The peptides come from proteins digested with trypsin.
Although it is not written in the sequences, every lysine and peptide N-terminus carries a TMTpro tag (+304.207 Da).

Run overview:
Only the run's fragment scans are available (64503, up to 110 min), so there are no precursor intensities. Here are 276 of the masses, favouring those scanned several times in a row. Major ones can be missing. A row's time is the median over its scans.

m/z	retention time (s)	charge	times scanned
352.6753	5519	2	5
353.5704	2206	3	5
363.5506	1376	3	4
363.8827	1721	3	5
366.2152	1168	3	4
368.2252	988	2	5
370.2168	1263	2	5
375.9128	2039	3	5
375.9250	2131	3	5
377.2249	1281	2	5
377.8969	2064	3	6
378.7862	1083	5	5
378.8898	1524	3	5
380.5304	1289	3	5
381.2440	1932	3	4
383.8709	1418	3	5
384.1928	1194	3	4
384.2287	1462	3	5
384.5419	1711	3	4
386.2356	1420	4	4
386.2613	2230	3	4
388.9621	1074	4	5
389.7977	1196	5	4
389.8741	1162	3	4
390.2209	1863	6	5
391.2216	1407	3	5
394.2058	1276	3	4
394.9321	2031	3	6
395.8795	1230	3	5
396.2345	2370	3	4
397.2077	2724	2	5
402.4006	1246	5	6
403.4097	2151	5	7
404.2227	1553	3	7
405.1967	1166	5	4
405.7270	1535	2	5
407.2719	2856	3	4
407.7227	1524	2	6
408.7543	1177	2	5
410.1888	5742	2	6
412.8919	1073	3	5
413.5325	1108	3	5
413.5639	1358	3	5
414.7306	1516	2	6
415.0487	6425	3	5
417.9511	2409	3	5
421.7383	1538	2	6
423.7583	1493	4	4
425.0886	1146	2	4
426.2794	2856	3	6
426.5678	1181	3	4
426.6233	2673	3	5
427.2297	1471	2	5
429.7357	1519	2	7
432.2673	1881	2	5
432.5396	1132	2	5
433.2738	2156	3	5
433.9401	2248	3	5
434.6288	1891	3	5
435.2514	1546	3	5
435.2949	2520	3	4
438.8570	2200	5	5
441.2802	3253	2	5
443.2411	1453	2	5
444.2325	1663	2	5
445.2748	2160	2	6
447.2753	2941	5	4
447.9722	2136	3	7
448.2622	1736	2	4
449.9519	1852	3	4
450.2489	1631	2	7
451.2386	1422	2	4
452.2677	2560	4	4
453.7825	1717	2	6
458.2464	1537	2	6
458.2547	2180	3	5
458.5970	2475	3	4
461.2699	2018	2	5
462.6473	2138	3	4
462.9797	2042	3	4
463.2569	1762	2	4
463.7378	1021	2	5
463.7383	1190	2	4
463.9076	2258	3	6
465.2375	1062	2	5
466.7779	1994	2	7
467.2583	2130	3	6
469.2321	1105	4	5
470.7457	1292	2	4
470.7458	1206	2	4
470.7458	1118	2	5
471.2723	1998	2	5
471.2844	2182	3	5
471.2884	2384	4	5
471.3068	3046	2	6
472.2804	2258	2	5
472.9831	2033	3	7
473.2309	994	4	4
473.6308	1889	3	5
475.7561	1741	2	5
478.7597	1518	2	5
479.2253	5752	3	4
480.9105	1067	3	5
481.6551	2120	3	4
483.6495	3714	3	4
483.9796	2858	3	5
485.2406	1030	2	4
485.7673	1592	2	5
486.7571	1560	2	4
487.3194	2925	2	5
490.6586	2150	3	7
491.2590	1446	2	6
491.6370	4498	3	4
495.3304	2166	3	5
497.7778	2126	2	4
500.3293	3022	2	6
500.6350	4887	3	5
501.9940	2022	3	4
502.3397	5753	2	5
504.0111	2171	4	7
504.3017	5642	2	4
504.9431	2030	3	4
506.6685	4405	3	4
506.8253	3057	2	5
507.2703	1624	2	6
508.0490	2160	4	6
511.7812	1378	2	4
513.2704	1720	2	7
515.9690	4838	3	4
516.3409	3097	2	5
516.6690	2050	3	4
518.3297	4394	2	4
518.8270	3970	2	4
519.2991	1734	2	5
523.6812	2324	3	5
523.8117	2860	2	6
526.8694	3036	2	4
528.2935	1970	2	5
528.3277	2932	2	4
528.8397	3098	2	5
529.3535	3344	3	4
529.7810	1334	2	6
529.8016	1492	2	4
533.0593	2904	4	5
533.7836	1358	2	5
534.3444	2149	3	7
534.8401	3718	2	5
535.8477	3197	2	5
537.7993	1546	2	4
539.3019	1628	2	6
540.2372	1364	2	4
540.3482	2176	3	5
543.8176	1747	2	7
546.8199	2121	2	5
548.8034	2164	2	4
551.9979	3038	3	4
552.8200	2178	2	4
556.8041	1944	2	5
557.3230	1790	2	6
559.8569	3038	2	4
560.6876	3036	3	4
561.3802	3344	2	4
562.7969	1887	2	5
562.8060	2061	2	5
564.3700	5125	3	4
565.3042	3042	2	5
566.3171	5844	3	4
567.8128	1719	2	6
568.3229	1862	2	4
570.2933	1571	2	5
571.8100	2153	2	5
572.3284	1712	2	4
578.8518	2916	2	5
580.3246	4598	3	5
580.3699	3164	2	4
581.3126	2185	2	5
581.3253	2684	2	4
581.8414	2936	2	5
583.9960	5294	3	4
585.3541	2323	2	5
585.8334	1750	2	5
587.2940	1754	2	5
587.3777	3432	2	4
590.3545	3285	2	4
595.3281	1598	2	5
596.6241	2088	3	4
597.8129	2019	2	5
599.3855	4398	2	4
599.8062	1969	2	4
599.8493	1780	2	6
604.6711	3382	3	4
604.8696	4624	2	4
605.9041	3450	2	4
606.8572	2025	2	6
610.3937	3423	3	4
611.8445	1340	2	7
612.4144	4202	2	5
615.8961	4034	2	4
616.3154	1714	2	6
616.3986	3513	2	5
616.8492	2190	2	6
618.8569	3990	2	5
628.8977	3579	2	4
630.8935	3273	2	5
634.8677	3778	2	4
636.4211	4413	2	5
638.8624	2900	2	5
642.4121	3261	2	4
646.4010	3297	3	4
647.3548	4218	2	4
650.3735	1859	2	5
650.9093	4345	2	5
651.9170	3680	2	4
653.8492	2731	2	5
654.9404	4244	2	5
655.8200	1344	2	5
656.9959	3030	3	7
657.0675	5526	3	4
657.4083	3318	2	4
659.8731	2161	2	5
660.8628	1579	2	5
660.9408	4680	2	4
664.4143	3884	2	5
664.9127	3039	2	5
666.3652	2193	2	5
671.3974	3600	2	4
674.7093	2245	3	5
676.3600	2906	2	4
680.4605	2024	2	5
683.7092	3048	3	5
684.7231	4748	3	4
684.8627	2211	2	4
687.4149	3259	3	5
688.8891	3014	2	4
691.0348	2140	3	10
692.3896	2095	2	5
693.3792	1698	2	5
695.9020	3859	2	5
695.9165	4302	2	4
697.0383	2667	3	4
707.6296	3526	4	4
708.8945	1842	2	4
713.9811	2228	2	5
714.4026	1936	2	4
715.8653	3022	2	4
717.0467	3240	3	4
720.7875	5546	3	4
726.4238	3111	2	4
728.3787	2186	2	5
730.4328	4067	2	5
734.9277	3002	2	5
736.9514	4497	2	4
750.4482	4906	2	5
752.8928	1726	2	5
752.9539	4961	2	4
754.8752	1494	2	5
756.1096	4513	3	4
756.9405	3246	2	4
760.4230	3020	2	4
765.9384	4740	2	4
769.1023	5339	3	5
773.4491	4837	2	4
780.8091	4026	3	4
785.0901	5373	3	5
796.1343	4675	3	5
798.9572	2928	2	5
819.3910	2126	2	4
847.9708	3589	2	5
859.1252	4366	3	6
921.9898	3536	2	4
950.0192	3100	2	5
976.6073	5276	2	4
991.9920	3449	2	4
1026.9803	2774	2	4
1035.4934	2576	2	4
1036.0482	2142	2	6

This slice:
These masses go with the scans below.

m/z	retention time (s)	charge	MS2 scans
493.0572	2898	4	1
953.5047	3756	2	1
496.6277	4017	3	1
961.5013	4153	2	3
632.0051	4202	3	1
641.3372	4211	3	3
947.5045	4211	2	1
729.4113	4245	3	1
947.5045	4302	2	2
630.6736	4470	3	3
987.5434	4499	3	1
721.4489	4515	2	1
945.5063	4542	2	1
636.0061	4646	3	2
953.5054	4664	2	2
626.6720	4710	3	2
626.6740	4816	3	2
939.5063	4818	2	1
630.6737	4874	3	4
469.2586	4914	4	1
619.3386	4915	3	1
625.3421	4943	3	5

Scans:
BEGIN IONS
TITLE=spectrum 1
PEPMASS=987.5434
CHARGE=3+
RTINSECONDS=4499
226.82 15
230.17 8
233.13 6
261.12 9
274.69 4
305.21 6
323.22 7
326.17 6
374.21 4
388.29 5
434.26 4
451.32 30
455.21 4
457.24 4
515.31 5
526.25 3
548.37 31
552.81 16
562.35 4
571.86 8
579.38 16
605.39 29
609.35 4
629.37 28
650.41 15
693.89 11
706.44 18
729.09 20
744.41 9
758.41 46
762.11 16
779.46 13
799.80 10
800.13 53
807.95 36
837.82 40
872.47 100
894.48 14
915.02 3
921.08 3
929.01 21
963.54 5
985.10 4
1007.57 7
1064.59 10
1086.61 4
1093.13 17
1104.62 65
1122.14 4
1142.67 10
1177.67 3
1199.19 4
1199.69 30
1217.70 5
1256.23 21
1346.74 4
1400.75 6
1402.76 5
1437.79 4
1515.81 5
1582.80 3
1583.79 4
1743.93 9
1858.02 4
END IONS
Potential peptides:
  EKYIDEEVEIPLDEAQK	0.99
Peak assignments:
ion	m/z
cleaved tag	305.21
PLD internal	326.17
b1	434.26
y1	451.32
PLDE internal	455.21
b3++	515.31
PLDEA internal	526.25
y7++	552.81
y2-NH3	562.35
b4++	571.86
y2	579.38
y8++	609.35
b5++	629.37
y3	650.41
b6++	693.89
b7++	758.41
y4	779.46
b8++	807.95
b9++	872.47
y5	894.48
b10++	929.01
y6	1007.57
y7-H2O	1086.61
y7	1104.62
y8-H2O	1199.69
y8	1217.70
y9	1346.74
b7	1515.81
b9	1743.93

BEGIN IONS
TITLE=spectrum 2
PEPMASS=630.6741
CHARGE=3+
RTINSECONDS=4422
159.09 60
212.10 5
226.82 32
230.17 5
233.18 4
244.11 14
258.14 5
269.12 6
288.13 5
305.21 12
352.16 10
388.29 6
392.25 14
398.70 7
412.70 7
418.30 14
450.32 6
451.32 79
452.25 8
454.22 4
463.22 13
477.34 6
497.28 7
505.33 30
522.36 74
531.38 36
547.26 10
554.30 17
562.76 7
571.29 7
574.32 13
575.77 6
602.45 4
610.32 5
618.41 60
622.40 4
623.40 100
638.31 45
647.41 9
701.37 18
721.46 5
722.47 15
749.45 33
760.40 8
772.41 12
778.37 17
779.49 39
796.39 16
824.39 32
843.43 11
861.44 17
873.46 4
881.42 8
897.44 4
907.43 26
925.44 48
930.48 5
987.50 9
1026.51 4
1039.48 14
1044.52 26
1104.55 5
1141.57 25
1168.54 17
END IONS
Potential peptides: none found

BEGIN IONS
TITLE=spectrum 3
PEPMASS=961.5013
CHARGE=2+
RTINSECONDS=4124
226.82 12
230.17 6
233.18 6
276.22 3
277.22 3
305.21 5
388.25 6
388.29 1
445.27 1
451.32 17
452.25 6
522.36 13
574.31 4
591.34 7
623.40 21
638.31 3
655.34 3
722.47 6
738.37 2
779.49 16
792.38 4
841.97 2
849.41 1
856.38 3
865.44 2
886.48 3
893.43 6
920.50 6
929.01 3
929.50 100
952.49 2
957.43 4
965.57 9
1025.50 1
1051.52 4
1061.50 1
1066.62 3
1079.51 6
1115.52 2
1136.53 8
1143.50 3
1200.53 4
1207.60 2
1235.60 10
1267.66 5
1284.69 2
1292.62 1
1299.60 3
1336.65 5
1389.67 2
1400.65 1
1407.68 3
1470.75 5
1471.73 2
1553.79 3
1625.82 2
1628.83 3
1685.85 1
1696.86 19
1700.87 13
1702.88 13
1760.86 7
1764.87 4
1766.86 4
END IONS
Potential peptides:
  M[Oxidation]GEW[Dioxidation]TWGVTAK	0.90
Peak assignments:
ion	m/z
cleaved tag	305.21
b2-CH4SO	445.27
y1	451.32
b1	452.25
y2	522.36
b3-CH4SO	574.31
y3	623.40
b3	638.31
y4	722.47
y5	779.49
b4-CH4SO	792.38
b4	856.38
b5-CH4SO	893.43
p-CH4SO++	929.50
p-H2O++	952.49
b5	957.43
y6	965.57
y7	1066.62
b6-CH4SO	1079.51
a6	1115.52
b7-CH4SO	1136.53
b6	1143.50
b7	1200.53
b8-CH4SO	1235.60
y8-NH3	1267.66
y8	1284.69
b8	1299.60
b9-CH4SO	1336.65
b9	1400.65
b10-CH4SO	1407.68
y10	1470.75

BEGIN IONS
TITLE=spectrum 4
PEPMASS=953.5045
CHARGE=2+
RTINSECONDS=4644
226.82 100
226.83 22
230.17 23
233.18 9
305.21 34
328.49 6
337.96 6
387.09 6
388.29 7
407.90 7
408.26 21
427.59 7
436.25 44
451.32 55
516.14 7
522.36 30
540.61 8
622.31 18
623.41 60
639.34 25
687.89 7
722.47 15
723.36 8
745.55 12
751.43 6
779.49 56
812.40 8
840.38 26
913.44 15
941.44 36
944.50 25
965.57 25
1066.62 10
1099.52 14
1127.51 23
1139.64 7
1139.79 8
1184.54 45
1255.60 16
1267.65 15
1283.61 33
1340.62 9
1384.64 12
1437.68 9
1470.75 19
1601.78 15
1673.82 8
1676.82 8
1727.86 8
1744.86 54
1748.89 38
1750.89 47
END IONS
Compared with scan 3, the neutral mass is about 15.99 Da lighter. Recurring here: that scan's y1, y2, y3, y4, y5, y6, y7 and y10. Moved by the same mass: that scan's b1 to 436.25, b3 to 622.31, b4 to 840.38, b5 to 941.44, b6 to 1127.51.
Potential peptides:
  MGEW[Dioxidation]TWGVTAK	0.90
Peak assignments:
ion	m/z
cleaved tag	305.21
a1	408.26
b1	436.25
y1	451.32
y2	522.36
b3	622.31
y3	623.41
y4	722.47
y5	779.49
b4	840.38
a5	913.44
b5	941.44
p-H2O++	944.50
y6	965.57
y7	1066.62
a6	1099.52
b6	1127.51
b7	1184.54
a8	1255.60
y8-NH3	1267.65
b8	1283.61
b9	1384.64
b10-H2O	1437.68
y10	1470.75

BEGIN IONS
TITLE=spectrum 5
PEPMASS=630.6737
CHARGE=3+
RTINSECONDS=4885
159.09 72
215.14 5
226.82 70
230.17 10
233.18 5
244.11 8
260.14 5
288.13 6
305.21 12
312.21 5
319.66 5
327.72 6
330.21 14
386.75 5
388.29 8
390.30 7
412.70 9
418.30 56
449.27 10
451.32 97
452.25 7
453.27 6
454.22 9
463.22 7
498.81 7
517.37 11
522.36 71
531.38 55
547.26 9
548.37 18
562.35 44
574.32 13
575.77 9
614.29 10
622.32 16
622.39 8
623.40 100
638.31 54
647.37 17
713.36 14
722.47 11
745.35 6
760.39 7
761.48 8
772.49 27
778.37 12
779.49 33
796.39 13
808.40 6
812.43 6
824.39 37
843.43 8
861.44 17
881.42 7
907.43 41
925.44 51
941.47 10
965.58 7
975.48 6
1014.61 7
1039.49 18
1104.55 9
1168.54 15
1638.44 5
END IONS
Relative to scan 3, the neutral mass is about 31.99 Da lighter. The peaks in common include that scan's b1, b3, y1, y2, y3, y4, y5 and y6. Moved by the same mass: scan 3's b4 to 824.39, b5 to 925.44, b7 to 1168.54.
Potential peptides:
  M[Oxidation]GEWTWGVTAK	0.99
Peak assignments:
ion	m/z
W immonium	159.09
WG internal	244.11
WT-CO internal	260.14
WT internal	288.13
cleaved tag	305.21
y3++	312.21
y1	451.32
b1	452.25
y2	522.36
b3-CH4SO	574.32
y3	623.40
b3	638.31
y4	722.47
b4-CH4SO	760.39
y5-H2O	761.48
y5	779.49
b4	824.39
b5-CH4SO	861.44
b5-H2O	907.43
b5	925.44
y6	965.58
b7-CH4SO	1104.55
b7	1168.54

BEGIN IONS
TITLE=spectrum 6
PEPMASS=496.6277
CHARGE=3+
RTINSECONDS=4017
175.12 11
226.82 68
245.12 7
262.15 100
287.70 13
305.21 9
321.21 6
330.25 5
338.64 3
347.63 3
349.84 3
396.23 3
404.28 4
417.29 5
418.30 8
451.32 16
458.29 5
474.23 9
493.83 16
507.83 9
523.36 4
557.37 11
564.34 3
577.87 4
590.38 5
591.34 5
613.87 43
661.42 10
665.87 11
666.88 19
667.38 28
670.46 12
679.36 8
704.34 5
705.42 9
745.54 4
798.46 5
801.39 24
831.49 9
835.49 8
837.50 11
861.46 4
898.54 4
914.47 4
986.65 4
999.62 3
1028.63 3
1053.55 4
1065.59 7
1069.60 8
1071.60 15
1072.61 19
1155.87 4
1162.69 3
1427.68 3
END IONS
Potential peptides:
  IRIPMVPDSR	0.99
Peak assignments:
ion	m/z
y1	175.12
y2-NH3	245.12
y2	262.15
b2++	287.70
cleaved tag	305.21
b1	418.30
b5++	458.29
y4	474.23
b6++	507.83
b2-NH3	557.37
b8++	613.87
b3-NH3	670.46
y6	704.34
y7	801.39
b5-NH3	898.54
y8	914.47
y9-NH3	1053.55

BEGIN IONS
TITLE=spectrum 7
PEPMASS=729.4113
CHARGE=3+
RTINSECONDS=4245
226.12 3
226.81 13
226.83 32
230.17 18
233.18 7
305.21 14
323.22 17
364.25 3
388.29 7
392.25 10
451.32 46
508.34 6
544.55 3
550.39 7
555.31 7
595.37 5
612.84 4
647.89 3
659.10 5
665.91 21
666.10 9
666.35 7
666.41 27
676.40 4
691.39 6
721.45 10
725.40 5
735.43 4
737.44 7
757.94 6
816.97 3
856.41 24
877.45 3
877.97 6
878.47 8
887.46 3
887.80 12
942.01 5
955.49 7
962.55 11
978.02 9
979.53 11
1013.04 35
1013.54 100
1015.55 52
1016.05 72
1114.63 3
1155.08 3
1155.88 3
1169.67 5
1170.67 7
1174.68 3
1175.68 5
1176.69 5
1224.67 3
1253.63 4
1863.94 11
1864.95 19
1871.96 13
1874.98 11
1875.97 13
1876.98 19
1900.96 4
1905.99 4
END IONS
Potential peptides:
  SYWDVLRPQAASGK	0.99
Peak assignments:
ion	m/z
cleaved tag	305.21
a1	364.25
b1	392.25
y1	451.32
y2	508.34
b2	555.31
y3	595.37
b7++	612.84
y10++	665.91
y4	666.41
y5	737.44
b4	856.41
b5	955.49
y7	962.55
b7	1224.67

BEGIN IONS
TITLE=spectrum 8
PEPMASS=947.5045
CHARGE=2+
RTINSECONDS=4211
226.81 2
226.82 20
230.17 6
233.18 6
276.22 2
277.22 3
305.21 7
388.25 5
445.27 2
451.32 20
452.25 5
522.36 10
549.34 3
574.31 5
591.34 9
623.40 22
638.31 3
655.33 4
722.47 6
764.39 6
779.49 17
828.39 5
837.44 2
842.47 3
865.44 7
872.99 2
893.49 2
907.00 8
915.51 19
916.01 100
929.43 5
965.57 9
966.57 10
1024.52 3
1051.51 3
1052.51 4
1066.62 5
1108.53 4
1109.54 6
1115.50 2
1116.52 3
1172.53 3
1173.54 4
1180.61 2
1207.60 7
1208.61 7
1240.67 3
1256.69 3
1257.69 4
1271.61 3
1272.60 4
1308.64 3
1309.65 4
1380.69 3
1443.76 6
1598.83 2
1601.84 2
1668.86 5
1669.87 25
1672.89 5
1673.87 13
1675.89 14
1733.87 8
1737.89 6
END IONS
Against scan 5, this peptide measures about 4.00 Da heavier. Shared peaks include that scan's b1, b3, y1, y2, y3, y4, y5 and y6. Shifted by that mass: that scan's b4 to 828.39, b5 to 929.43, b7 to 1172.53.
Potential peptides:
  M[Oxidation]GEW[Trp->Kynurenin]TWGVTAK	0.90
Peak assignments:
ion	m/z
cleaved tag	305.21
b2-CH4SO	445.27
y1	451.32
b1	452.25
y2	522.36
b3-CH4SO	574.31
y3	623.40
b3	638.31
y4	722.47
b4-CH4SO	764.39
y5	779.49
b4	828.39
b5-CH4SO	865.44
p-CH4SO++	915.51
b5	929.43
y6	965.57
y6 M+1	966.57
b6-CH4SO	1051.51
y7	1066.62
b7-CH4SO	1108.53
b6	1115.50
b6 M+1	1116.52
b7	1172.53
b7 M+1	1173.54
b8-CH4SO	1207.60
b8-CH4SO M+1	1208.61
y8	1256.69
y8 M+1	1257.69
b8	1271.61

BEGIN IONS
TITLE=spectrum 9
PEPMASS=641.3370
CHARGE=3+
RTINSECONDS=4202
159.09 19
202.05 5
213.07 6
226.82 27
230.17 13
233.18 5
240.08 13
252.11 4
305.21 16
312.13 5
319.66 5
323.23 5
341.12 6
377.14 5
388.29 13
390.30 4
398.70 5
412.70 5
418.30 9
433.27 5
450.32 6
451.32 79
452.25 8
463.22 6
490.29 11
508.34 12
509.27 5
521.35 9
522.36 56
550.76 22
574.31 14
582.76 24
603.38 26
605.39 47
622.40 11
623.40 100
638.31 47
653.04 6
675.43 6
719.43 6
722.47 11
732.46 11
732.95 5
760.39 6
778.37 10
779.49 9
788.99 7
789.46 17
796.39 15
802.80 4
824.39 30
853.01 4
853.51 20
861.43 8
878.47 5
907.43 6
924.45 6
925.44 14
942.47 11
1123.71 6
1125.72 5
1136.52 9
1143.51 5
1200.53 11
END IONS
Same neutral mass as scan 3, in a different charge state. A modification may sit on another residue here, which would move the fragments between the two sites. Shared peaks include scan 3's b3, b6, b7, y1, y2, y3, y4 and y5.
Potential peptides:
  M[Oxidation]GEWTW[Dioxidation]GVTAK	0.90
Peak assignments:
ion	m/z
W immonium	159.09
cleaved tag	305.21
TW[Dioxidation]G internal	377.14
y1	451.32
b1	452.25
b2	509.27
y2	522.36
b3-CH4SO	574.31
y3-H2O	605.39
y3	623.40
b3	638.31
y4	722.47
b4-CH4SO	760.39
y5	779.49
b4	824.39
b5-H2O	907.43
b5	925.44
b7-CH4SO	1136.52
b6	1143.51
b7	1200.53

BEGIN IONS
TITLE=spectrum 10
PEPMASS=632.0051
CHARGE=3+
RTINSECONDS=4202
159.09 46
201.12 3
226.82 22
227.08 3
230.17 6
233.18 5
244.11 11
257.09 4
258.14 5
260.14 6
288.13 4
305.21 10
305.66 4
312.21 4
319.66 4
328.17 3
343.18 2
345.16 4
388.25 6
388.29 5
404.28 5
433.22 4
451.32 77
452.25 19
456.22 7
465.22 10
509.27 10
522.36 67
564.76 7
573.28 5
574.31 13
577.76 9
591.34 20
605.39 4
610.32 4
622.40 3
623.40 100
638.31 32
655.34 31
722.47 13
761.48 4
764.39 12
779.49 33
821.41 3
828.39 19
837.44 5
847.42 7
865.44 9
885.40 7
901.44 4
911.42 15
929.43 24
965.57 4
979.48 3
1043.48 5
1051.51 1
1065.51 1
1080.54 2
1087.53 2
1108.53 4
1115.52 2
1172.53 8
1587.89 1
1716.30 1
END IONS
The same neutral mass as scan 8, at another charge and at about the same time. The peaks in common include that scan's b6, b7, y1, y2, y3, y4, y5 and y6.
Potential peptides:
  M[Oxidation]GEW[Trp->Kynurenin]TWGVTAK	0.90
Peak assignments:
ion	m/z
W immonium	159.09
VT internal	201.12
WG internal	244.11
GVT internal	258.14
TW-CO internal	260.14
TW internal	288.13
cleaved tag	305.21
y3++	312.21
WGV internal	343.18
TWG internal	345.16
y1	451.32
b1	452.25
b2	509.27
y2	522.36
b3-CH4SO	574.31
y3-H2O	605.39
a3	610.32
y3	623.40
b3	638.31
y4	722.47
y5-H2O	761.48
b4-CH4SO	764.39
y5	779.49
b4	828.39
b5-CH4SO	865.44
a5	901.44
b5-H2O	911.42
b5	929.43
y6	965.57
b6-CH4SO	1051.51
b7-CH4SO	1108.53
b6	1115.52
b7	1172.53

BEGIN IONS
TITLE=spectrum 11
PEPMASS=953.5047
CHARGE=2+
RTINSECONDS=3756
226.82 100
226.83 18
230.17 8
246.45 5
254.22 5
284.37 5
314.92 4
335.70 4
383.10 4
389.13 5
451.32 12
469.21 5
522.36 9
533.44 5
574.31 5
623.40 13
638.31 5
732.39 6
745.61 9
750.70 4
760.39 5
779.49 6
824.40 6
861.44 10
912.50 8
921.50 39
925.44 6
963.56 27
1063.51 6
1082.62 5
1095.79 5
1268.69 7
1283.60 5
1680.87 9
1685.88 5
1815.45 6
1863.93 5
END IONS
Relative to scan 5, this peptide measures about 16.00 Da heavier. Shared peaks include that scan's b3, b4, b5, y1, y2, y3 and y5.
Potential peptides:
  M[Oxidation]GEWTW[Oxidation]GVTAK	0.90
Peak assignments:
ion	m/z
y1	451.32
y2	522.36
b3-CH4SO	574.31
y3	623.40
b3	638.31
b4-CH4SO	760.39
y5	779.49
b4	824.40
b5-CH4SO	861.44
p-CH4SO++	921.50
b5	925.44
y6-H2O	963.56
b6-CH4SO	1063.51
y7	1082.62
y8	1268.69
b8	1283.60

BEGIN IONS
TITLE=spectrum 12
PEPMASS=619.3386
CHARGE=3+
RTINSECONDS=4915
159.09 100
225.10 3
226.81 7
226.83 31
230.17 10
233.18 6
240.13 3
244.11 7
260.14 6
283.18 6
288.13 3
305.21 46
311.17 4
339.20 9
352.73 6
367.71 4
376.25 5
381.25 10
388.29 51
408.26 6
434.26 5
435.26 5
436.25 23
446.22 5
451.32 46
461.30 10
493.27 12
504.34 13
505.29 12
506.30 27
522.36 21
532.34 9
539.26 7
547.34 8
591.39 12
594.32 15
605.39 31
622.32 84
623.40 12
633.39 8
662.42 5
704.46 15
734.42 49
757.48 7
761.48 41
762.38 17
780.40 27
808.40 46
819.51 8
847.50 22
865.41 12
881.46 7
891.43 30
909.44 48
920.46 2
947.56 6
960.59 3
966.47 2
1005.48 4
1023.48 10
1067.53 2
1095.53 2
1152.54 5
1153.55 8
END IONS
Compared with scan 4, this peptide measures about 50.00 Da lighter. The peaks in common include scan 4's b1, b3, y1 and y2.
Potential peptides:
  MGEWTWGVT[Dehydrated]AK	0.85
Peak assignments:
ion	m/z
W immonium	159.09
GVT[Dehydrated] internal	240.13
WG internal	244.11
WT-CO internal	260.14
WT internal	288.13
cleaved tag	305.21
GVT[Dehydrated]A internal	311.17
y4++	352.73
y5++	381.25
a1	408.26
b1	436.25
y1	451.32
b2	493.27
y2-H2O	504.34
y2	522.36
a3	594.32
y3	605.39
b3	622.32
y4	704.46
y5	761.48
b4	808.40
b5-H2O	891.43
b5	909.44
y6	947.56
b7	1152.54

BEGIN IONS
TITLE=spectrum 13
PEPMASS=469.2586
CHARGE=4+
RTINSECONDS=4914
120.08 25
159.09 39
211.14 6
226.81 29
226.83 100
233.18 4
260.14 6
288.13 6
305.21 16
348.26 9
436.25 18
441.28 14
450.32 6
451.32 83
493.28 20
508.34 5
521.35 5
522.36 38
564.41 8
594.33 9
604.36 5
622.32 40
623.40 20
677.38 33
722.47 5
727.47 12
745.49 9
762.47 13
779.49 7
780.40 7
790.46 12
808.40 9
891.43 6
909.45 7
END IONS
Relative to scan 5, this peptide measures about 15.99 Da lighter. The peaks in common include scan 5's y1, y2, y3, y4 and y5. Moved by the same mass: scan 5's b1 to 436.25, b3 to 622.32, b4 to 808.40, b5 to 909.45.
Potential peptides:
  MGEWTWGVTAK	0.99
Peak assignments:
ion	m/z
W immonium	159.09
WT-CO internal	260.14
WT internal	288.13
cleaved tag	305.21
b1	436.25
y1	451.32
b2	493.28
y2	522.36
a3	594.33
b3	622.32
y3	623.40
y4	722.47
y5-NH3	762.47
y5	779.49
a4	780.40
b4	808.40
b5-H2O	891.43
b5	909.45

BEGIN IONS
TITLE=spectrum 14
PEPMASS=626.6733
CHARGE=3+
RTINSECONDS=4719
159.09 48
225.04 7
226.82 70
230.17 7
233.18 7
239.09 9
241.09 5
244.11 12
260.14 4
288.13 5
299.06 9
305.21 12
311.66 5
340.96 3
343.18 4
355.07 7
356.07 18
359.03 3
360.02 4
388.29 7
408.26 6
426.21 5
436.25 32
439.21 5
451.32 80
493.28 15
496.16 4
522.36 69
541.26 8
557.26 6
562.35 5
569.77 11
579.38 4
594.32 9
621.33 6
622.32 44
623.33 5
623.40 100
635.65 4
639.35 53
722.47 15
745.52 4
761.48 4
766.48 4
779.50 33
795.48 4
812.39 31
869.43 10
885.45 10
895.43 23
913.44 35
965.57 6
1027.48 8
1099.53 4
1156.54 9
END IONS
Relative to scan 13, the neutral mass is about 3.99 Da heavier. The peaks in common include scan 13's b1, b2, b3, y1, y2, y3, y4 and y5. Moved by the same mass: that scan's b4 to 812.39, b5 to 913.44.
Potential peptides:
  MGEW[Trp->Kynurenin]TWGVTAK	0.90
Peak assignments:
ion	m/z
W immonium	159.09
WG internal	244.11
TW-CO internal	260.14
TW internal	288.13
cleaved tag	305.21
WGV internal	343.18
a1	408.26
b1	436.25
y1	451.32
b2	493.28
y2	522.36
a3	594.32
b3	622.32
y3	623.40
y4	722.47
y5-H2O	761.48
y5	779.50
b4	812.39
a5	885.45
b5-H2O	895.43
b5	913.44
y6	965.57
b6	1099.53
b7	1156.54

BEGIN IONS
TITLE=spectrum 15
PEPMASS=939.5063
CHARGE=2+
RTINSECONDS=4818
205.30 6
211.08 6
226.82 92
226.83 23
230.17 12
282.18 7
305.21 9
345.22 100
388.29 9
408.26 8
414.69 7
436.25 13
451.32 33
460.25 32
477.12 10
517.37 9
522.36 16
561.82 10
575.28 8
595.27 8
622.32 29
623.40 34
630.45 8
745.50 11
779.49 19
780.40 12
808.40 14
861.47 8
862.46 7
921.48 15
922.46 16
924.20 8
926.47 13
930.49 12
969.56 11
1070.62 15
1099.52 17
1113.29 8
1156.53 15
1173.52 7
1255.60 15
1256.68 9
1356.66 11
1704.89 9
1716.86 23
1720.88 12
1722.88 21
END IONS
The same neutral mass as scan 14, at another charge, but 2 min later. A modification may sit on another residue here, which would move the fragments between the two sites. Recurring here: scan 14's b1, b3, b6, b7, y1, y2, y3 and y5.
Potential peptides:
  MGEWTW[Trp->Kynurenin]GVTAK	0.90
Peak assignments:
ion	m/z
cleaved tag	305.21
a1	408.26
b1	436.25
y1	451.32
y2	522.36
b3	622.32
y3	623.40
y5	779.49
a4	780.40
b4	808.40
p-H2O++	930.49
y6	969.56
y7	1070.62
b6	1099.52
b7	1156.53
b8	1255.60
y8	1256.68
b9	1356.66

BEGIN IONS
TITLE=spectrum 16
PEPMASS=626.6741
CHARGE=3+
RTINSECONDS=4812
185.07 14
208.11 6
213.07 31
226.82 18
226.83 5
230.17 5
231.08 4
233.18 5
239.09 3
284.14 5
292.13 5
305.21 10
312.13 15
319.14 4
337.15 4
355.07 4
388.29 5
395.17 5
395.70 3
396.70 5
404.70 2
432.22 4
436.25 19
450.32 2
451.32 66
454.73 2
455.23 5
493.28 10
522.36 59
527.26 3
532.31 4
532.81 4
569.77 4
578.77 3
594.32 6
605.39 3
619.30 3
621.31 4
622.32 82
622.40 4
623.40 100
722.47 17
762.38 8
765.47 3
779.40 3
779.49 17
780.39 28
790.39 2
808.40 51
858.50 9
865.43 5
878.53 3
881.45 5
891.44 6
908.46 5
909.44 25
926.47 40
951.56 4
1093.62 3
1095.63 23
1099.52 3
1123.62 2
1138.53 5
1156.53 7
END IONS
Same precursor as scan 14, but 2 min later. A modification may sit on another residue here, which would move the fragments between the two sites. The peaks in common include scan 14's b3, b6, b7, y1, y2, y3, y4 and y5.
Potential peptides:
  MGEWTW[Trp->Kynurenin]GVTAK	0.90
Peak assignments:
ion	m/z
TW[Trp->Kynurenin] internal	292.13
cleaved tag	305.21
b1	436.25
y1	451.32
b2	493.28
y2	522.36
a3	594.32
y3-H2O	605.39
b3	622.32
y3	623.40
y4	722.47
y5	779.49
b4-H2O	790.39
b4	808.40
a5	881.45
b5-H2O	891.44
b5	909.44
y6-H2O	951.56
b6	1099.52
b7-H2O	1138.53
b7	1156.53

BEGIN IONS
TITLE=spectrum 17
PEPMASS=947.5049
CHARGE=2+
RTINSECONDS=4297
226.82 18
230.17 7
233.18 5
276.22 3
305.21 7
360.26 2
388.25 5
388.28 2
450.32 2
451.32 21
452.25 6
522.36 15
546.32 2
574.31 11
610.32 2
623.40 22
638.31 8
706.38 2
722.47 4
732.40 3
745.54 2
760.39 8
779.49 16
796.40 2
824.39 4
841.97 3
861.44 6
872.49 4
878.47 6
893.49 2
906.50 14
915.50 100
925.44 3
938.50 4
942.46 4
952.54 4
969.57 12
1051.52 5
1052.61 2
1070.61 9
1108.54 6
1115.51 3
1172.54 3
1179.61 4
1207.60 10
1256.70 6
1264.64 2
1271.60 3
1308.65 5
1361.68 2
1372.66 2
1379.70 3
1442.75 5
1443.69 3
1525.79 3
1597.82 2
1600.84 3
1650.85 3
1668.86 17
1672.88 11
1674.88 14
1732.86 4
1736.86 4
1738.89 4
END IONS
The same precursor as scan 8. A modification may sit on another residue here, which would move the fragments between the two sites. Recurring here: that scan's b7, b8, y1, y2, y3, y4, y5 and y8.
Potential peptides:
  M[Oxidation]GEWTW[Trp->Kynurenin]GVTAK	0.90
Peak assignments:
ion	m/z
cleaved tag	305.21
y1	451.32
b1	452.25
y2	522.36
b3-CH4SO	574.31
a3	610.32
y3	623.40
b3	638.31
y4	722.47
b4-CH4SO	760.39
y5	779.49
a4	796.40
b4	824.39
b5-CH4SO	861.44
p-CH4SO++	915.50
b5	925.44
p-H2O++	938.50
y6-NH3	952.54
y6	969.57
b6-CH4SO	1051.52
y7-H2O	1052.61
y7	1070.61
b7-CH4SO	1108.54
b6	1115.51
b7	1172.54
b8-CH4SO	1207.60
y8	1256.70
b8	1271.60
b9-CH4SO	1308.65
b9	1372.66
b10-CH4SO	1379.70
y10	1442.75
b10	1443.69

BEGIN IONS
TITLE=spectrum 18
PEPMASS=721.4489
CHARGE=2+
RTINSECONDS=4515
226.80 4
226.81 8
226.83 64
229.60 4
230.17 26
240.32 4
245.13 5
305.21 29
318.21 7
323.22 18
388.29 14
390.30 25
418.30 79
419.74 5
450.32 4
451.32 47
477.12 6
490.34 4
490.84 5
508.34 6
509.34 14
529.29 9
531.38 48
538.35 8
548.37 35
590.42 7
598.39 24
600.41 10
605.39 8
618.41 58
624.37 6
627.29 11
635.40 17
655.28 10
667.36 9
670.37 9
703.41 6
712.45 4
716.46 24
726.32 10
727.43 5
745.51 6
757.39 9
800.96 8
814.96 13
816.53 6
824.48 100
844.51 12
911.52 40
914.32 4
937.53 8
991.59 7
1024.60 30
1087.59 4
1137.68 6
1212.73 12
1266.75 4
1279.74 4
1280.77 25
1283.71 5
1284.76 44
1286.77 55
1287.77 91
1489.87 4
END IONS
Potential peptides:
  LLSPEFK	0.99
Peak assignments:
ion	m/z
cleaved tag	305.21
a1	390.30
b1	418.30
y1	451.32
b2	531.38
a3	590.42
y2	598.39
b3-H2O	600.41
b3	618.41
p-H2O++	712.45
y3	727.43
y4	824.48
b5	844.51
y5	911.52
b6	991.59
y6	1024.60

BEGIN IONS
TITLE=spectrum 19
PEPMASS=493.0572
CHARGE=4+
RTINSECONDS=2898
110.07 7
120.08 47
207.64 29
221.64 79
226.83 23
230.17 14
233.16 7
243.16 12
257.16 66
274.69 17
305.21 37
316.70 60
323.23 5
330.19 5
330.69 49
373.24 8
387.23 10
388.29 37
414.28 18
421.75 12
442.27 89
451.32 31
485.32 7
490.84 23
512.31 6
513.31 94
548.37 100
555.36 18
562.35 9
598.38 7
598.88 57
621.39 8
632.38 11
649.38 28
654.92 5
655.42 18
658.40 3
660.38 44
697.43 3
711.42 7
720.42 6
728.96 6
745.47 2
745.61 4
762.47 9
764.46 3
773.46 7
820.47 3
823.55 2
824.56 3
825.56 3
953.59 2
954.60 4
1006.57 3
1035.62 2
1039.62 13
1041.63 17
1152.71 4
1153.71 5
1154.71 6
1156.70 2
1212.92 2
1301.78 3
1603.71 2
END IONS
Potential peptides:
  HAFISEKPK	0.99
Peak assignments:
ion	m/z
H immonium	110.07
F immonium	120.08
b1++	221.64
b2++	257.16
y2++	274.69
cleaved tag	305.21
b3++	330.69
b4++	387.23
a1	414.28
b5-H2O++	421.75
b1	442.27
y1	451.32
a2	485.32
y3++	490.84
b2	513.31
y2	548.37
y4++	555.36
EK internal	562.35
y5++	598.88
a3	632.38
SEK internal	649.38
y6++	655.42
b3	660.38
b7++	711.42
y7++	728.96
ISEK internal	762.47
b4	773.46

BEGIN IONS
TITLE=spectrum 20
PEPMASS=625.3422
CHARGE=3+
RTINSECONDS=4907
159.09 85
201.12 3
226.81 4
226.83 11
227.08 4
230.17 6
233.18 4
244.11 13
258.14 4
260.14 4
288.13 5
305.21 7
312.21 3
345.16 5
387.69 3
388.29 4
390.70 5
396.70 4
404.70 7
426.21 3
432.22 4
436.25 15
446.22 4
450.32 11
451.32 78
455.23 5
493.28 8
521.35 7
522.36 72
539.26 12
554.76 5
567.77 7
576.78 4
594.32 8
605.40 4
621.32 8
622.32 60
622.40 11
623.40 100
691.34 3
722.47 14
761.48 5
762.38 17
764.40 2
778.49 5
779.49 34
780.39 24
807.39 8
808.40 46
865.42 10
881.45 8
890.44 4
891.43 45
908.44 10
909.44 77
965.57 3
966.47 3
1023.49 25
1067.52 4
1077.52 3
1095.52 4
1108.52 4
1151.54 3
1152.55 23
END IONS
Same neutral mass as scan 13, in a different charge state and at about the same time. Shared peaks include scan 13's b3, b4, b5, y1, y2, y3, y4 and y5.
Potential peptides:
  MGEWTWGVTAK	0.99
Peak assignments:
ion	m/z
W immonium	159.09
VT internal	201.12
WG internal	244.11
GVT internal	258.14
WT-CO internal	260.14
WT internal	288.13
cleaved tag	305.21
y3++	312.21
TWG internal	345.16
b1	436.25
y1	451.32
b2	493.28
y2	522.36
a3	594.32
y3-H2O	605.40
b3	622.32
y3	623.40
y4	722.47
y5-H2O	761.48
y5	779.49
b4	808.40
a5	881.45
b5-H2O	891.43
b5	909.44
y6	965.57
a6	1067.52
b6-H2O	1077.52
b6	1095.52
b7	1152.55

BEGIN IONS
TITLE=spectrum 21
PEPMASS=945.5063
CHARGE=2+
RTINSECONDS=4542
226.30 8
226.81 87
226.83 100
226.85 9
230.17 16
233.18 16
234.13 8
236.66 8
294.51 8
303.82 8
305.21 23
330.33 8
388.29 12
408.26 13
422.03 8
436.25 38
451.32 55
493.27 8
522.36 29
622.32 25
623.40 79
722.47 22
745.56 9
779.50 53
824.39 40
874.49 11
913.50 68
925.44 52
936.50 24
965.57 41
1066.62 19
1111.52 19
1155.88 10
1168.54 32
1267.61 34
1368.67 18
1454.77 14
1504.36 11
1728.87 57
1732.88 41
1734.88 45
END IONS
The same neutral mass as scan 5, at another charge, but 6 min earlier. A modification may sit on another residue here, which would move the fragments between the two sites. Recurring here: scan 5's b5, b7, y1, y2, y3, y4, y5 and y6.
Potential peptides:
  MGEW[Oxidation]TWGVTAK	0.99
Peak assignments:
ion	m/z
cleaved tag	305.21
a1	408.26
b1	436.25
y1	451.32
b2	493.27
y2	522.36
b3	622.32
y3	623.40
y4	722.47
y5	779.50
b4	824.39
b5	925.44
p-H2O++	936.50
y6	965.57
y7	1066.62
b6	1111.52
b7	1168.54
b8	1267.61
y10	1454.77

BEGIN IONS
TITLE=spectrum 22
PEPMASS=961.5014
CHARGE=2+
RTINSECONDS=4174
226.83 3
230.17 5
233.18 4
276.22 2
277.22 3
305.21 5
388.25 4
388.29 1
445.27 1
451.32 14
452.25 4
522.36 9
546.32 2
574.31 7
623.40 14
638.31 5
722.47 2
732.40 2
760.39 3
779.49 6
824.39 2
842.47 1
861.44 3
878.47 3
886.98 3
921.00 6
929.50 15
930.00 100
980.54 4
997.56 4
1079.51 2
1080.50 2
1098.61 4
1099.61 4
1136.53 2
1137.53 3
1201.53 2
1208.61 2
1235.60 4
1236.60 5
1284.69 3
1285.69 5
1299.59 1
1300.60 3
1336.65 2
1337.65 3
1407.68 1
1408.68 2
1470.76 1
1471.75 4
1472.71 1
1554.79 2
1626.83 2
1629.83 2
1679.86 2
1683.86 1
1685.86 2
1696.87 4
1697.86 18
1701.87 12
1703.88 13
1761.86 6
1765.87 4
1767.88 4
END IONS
The same precursor as scan 3. A modification may sit on another residue here, which would move the fragments between the two sites. Shared peaks include that scan's b8, y1, y2, y3, y4, y5, y8 and y10.
Potential peptides:
  M[Oxidation]GEWTW[Dioxidation]GVTAK	0.90
Peak assignments:
ion	m/z
cleaved tag	305.21
b2-CH4SO	445.27
y1	451.32
b1	452.25
y2	522.36
b3-CH4SO	574.31
y3	623.40
b3	638.31
y4	722.47
b4-CH4SO	760.39
y5	779.49
b4	824.39
b5-CH4SO	861.44
p-CH4SO++	929.50
y6-NH3	980.54
y6	997.56
b6-CH4SO	1079.51
b6-CH4SO M+1	1080.50
y7	1098.61
y7 M+1	1099.61
b7-CH4SO	1136.53
b7-CH4SO M+1	1137.53
b8-CH4SO	1235.60
y8	1284.69
b8	1299.59
b9-CH4SO	1336.65
b9-CH4SO M+1	1337.65
b10-CH4SO	1407.68
y10	1470.76

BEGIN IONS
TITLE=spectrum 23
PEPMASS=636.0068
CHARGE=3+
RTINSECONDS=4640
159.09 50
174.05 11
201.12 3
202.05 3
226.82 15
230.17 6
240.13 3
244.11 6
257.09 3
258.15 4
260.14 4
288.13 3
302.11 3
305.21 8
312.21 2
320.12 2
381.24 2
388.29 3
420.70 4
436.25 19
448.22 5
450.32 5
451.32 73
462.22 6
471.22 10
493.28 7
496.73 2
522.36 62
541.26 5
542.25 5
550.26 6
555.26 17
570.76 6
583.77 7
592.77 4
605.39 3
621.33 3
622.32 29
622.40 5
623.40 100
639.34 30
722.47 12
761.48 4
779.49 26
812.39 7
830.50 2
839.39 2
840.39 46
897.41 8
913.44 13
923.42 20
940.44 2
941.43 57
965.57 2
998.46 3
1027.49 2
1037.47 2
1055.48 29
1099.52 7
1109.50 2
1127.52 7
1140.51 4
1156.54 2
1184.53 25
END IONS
The same neutral mass as scan 4, in a different charge state and at about the same time. Recurring here: scan 4's b6, b7, y1, y2, y3, y4, y5 and y6.
Potential peptides:
  MGEW[Dioxidation]TWGVTAK	0.90
Peak assignments:
ion	m/z
W immonium	159.09
VT internal	201.12
GVT-H2O internal	240.13
WG internal	244.11
GVT internal	258.15
TW-CO internal	260.14
TW internal	288.13
W[Dioxidation]T-H2O internal	302.11
cleaved tag	305.21
y3++	312.21
W[Dioxidation]T internal	320.12
y5-H2O++	381.24
b1	436.25
y1	451.32
b2	493.28
y2	522.36
y3-H2O	605.39
b3	622.32
y3	623.40
y4	722.47
y5-H2O	761.48
y5	779.49
a4	812.39
b4	840.39
a5	913.44
b5-H2O	923.42
b5	941.43
y6	965.57
a6	1099.52
b6-H2O	1109.50
b6	1127.52
a7	1156.54
b7	1184.53

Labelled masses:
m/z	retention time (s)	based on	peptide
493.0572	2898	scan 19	HAFISEKPK
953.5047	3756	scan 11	M[Oxidation]GEWTW[Oxidation]GVTAK
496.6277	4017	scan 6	IRIPMVPDSR
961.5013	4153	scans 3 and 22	M[Oxidation]GEW[Dioxidation]TWGVTAK
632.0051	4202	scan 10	M[Oxidation]GEW[Trp->Kynurenin]TWGVTAK
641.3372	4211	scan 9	M[Oxidation]GEWTW[Dioxidation]GVTAK
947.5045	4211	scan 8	M[Oxidation]GEW[Trp->Kynurenin]TWGVTAK
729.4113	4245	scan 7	SYWDVLRPQAASGK
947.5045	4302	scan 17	M[Oxidation]GEWTW[Trp->Kynurenin]GVTAK
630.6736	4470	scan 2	not assigned
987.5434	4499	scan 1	EKYIDEEVEIPLDEAQK
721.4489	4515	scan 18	LLSPEFK
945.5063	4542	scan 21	MGEW[Oxidation]TWGVTAK
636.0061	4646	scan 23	MGEW[Dioxidation]TWGVTAK
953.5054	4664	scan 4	MGEW[Dioxidation]TWGVTAK
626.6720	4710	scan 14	MGEW[Trp->Kynurenin]TWGVTAK
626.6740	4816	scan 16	MGEWTW[Trp->Kynurenin]GVTAK
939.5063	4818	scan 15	MGEWTW[Trp->Kynurenin]GVTAK
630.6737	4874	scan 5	M[Oxidation]GEWTWGVTAK
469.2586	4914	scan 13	MGEWTWGVTAK
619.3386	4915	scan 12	MGEWTWGVT[Dehydrated]AK
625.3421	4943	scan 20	MGEWTWGVTAK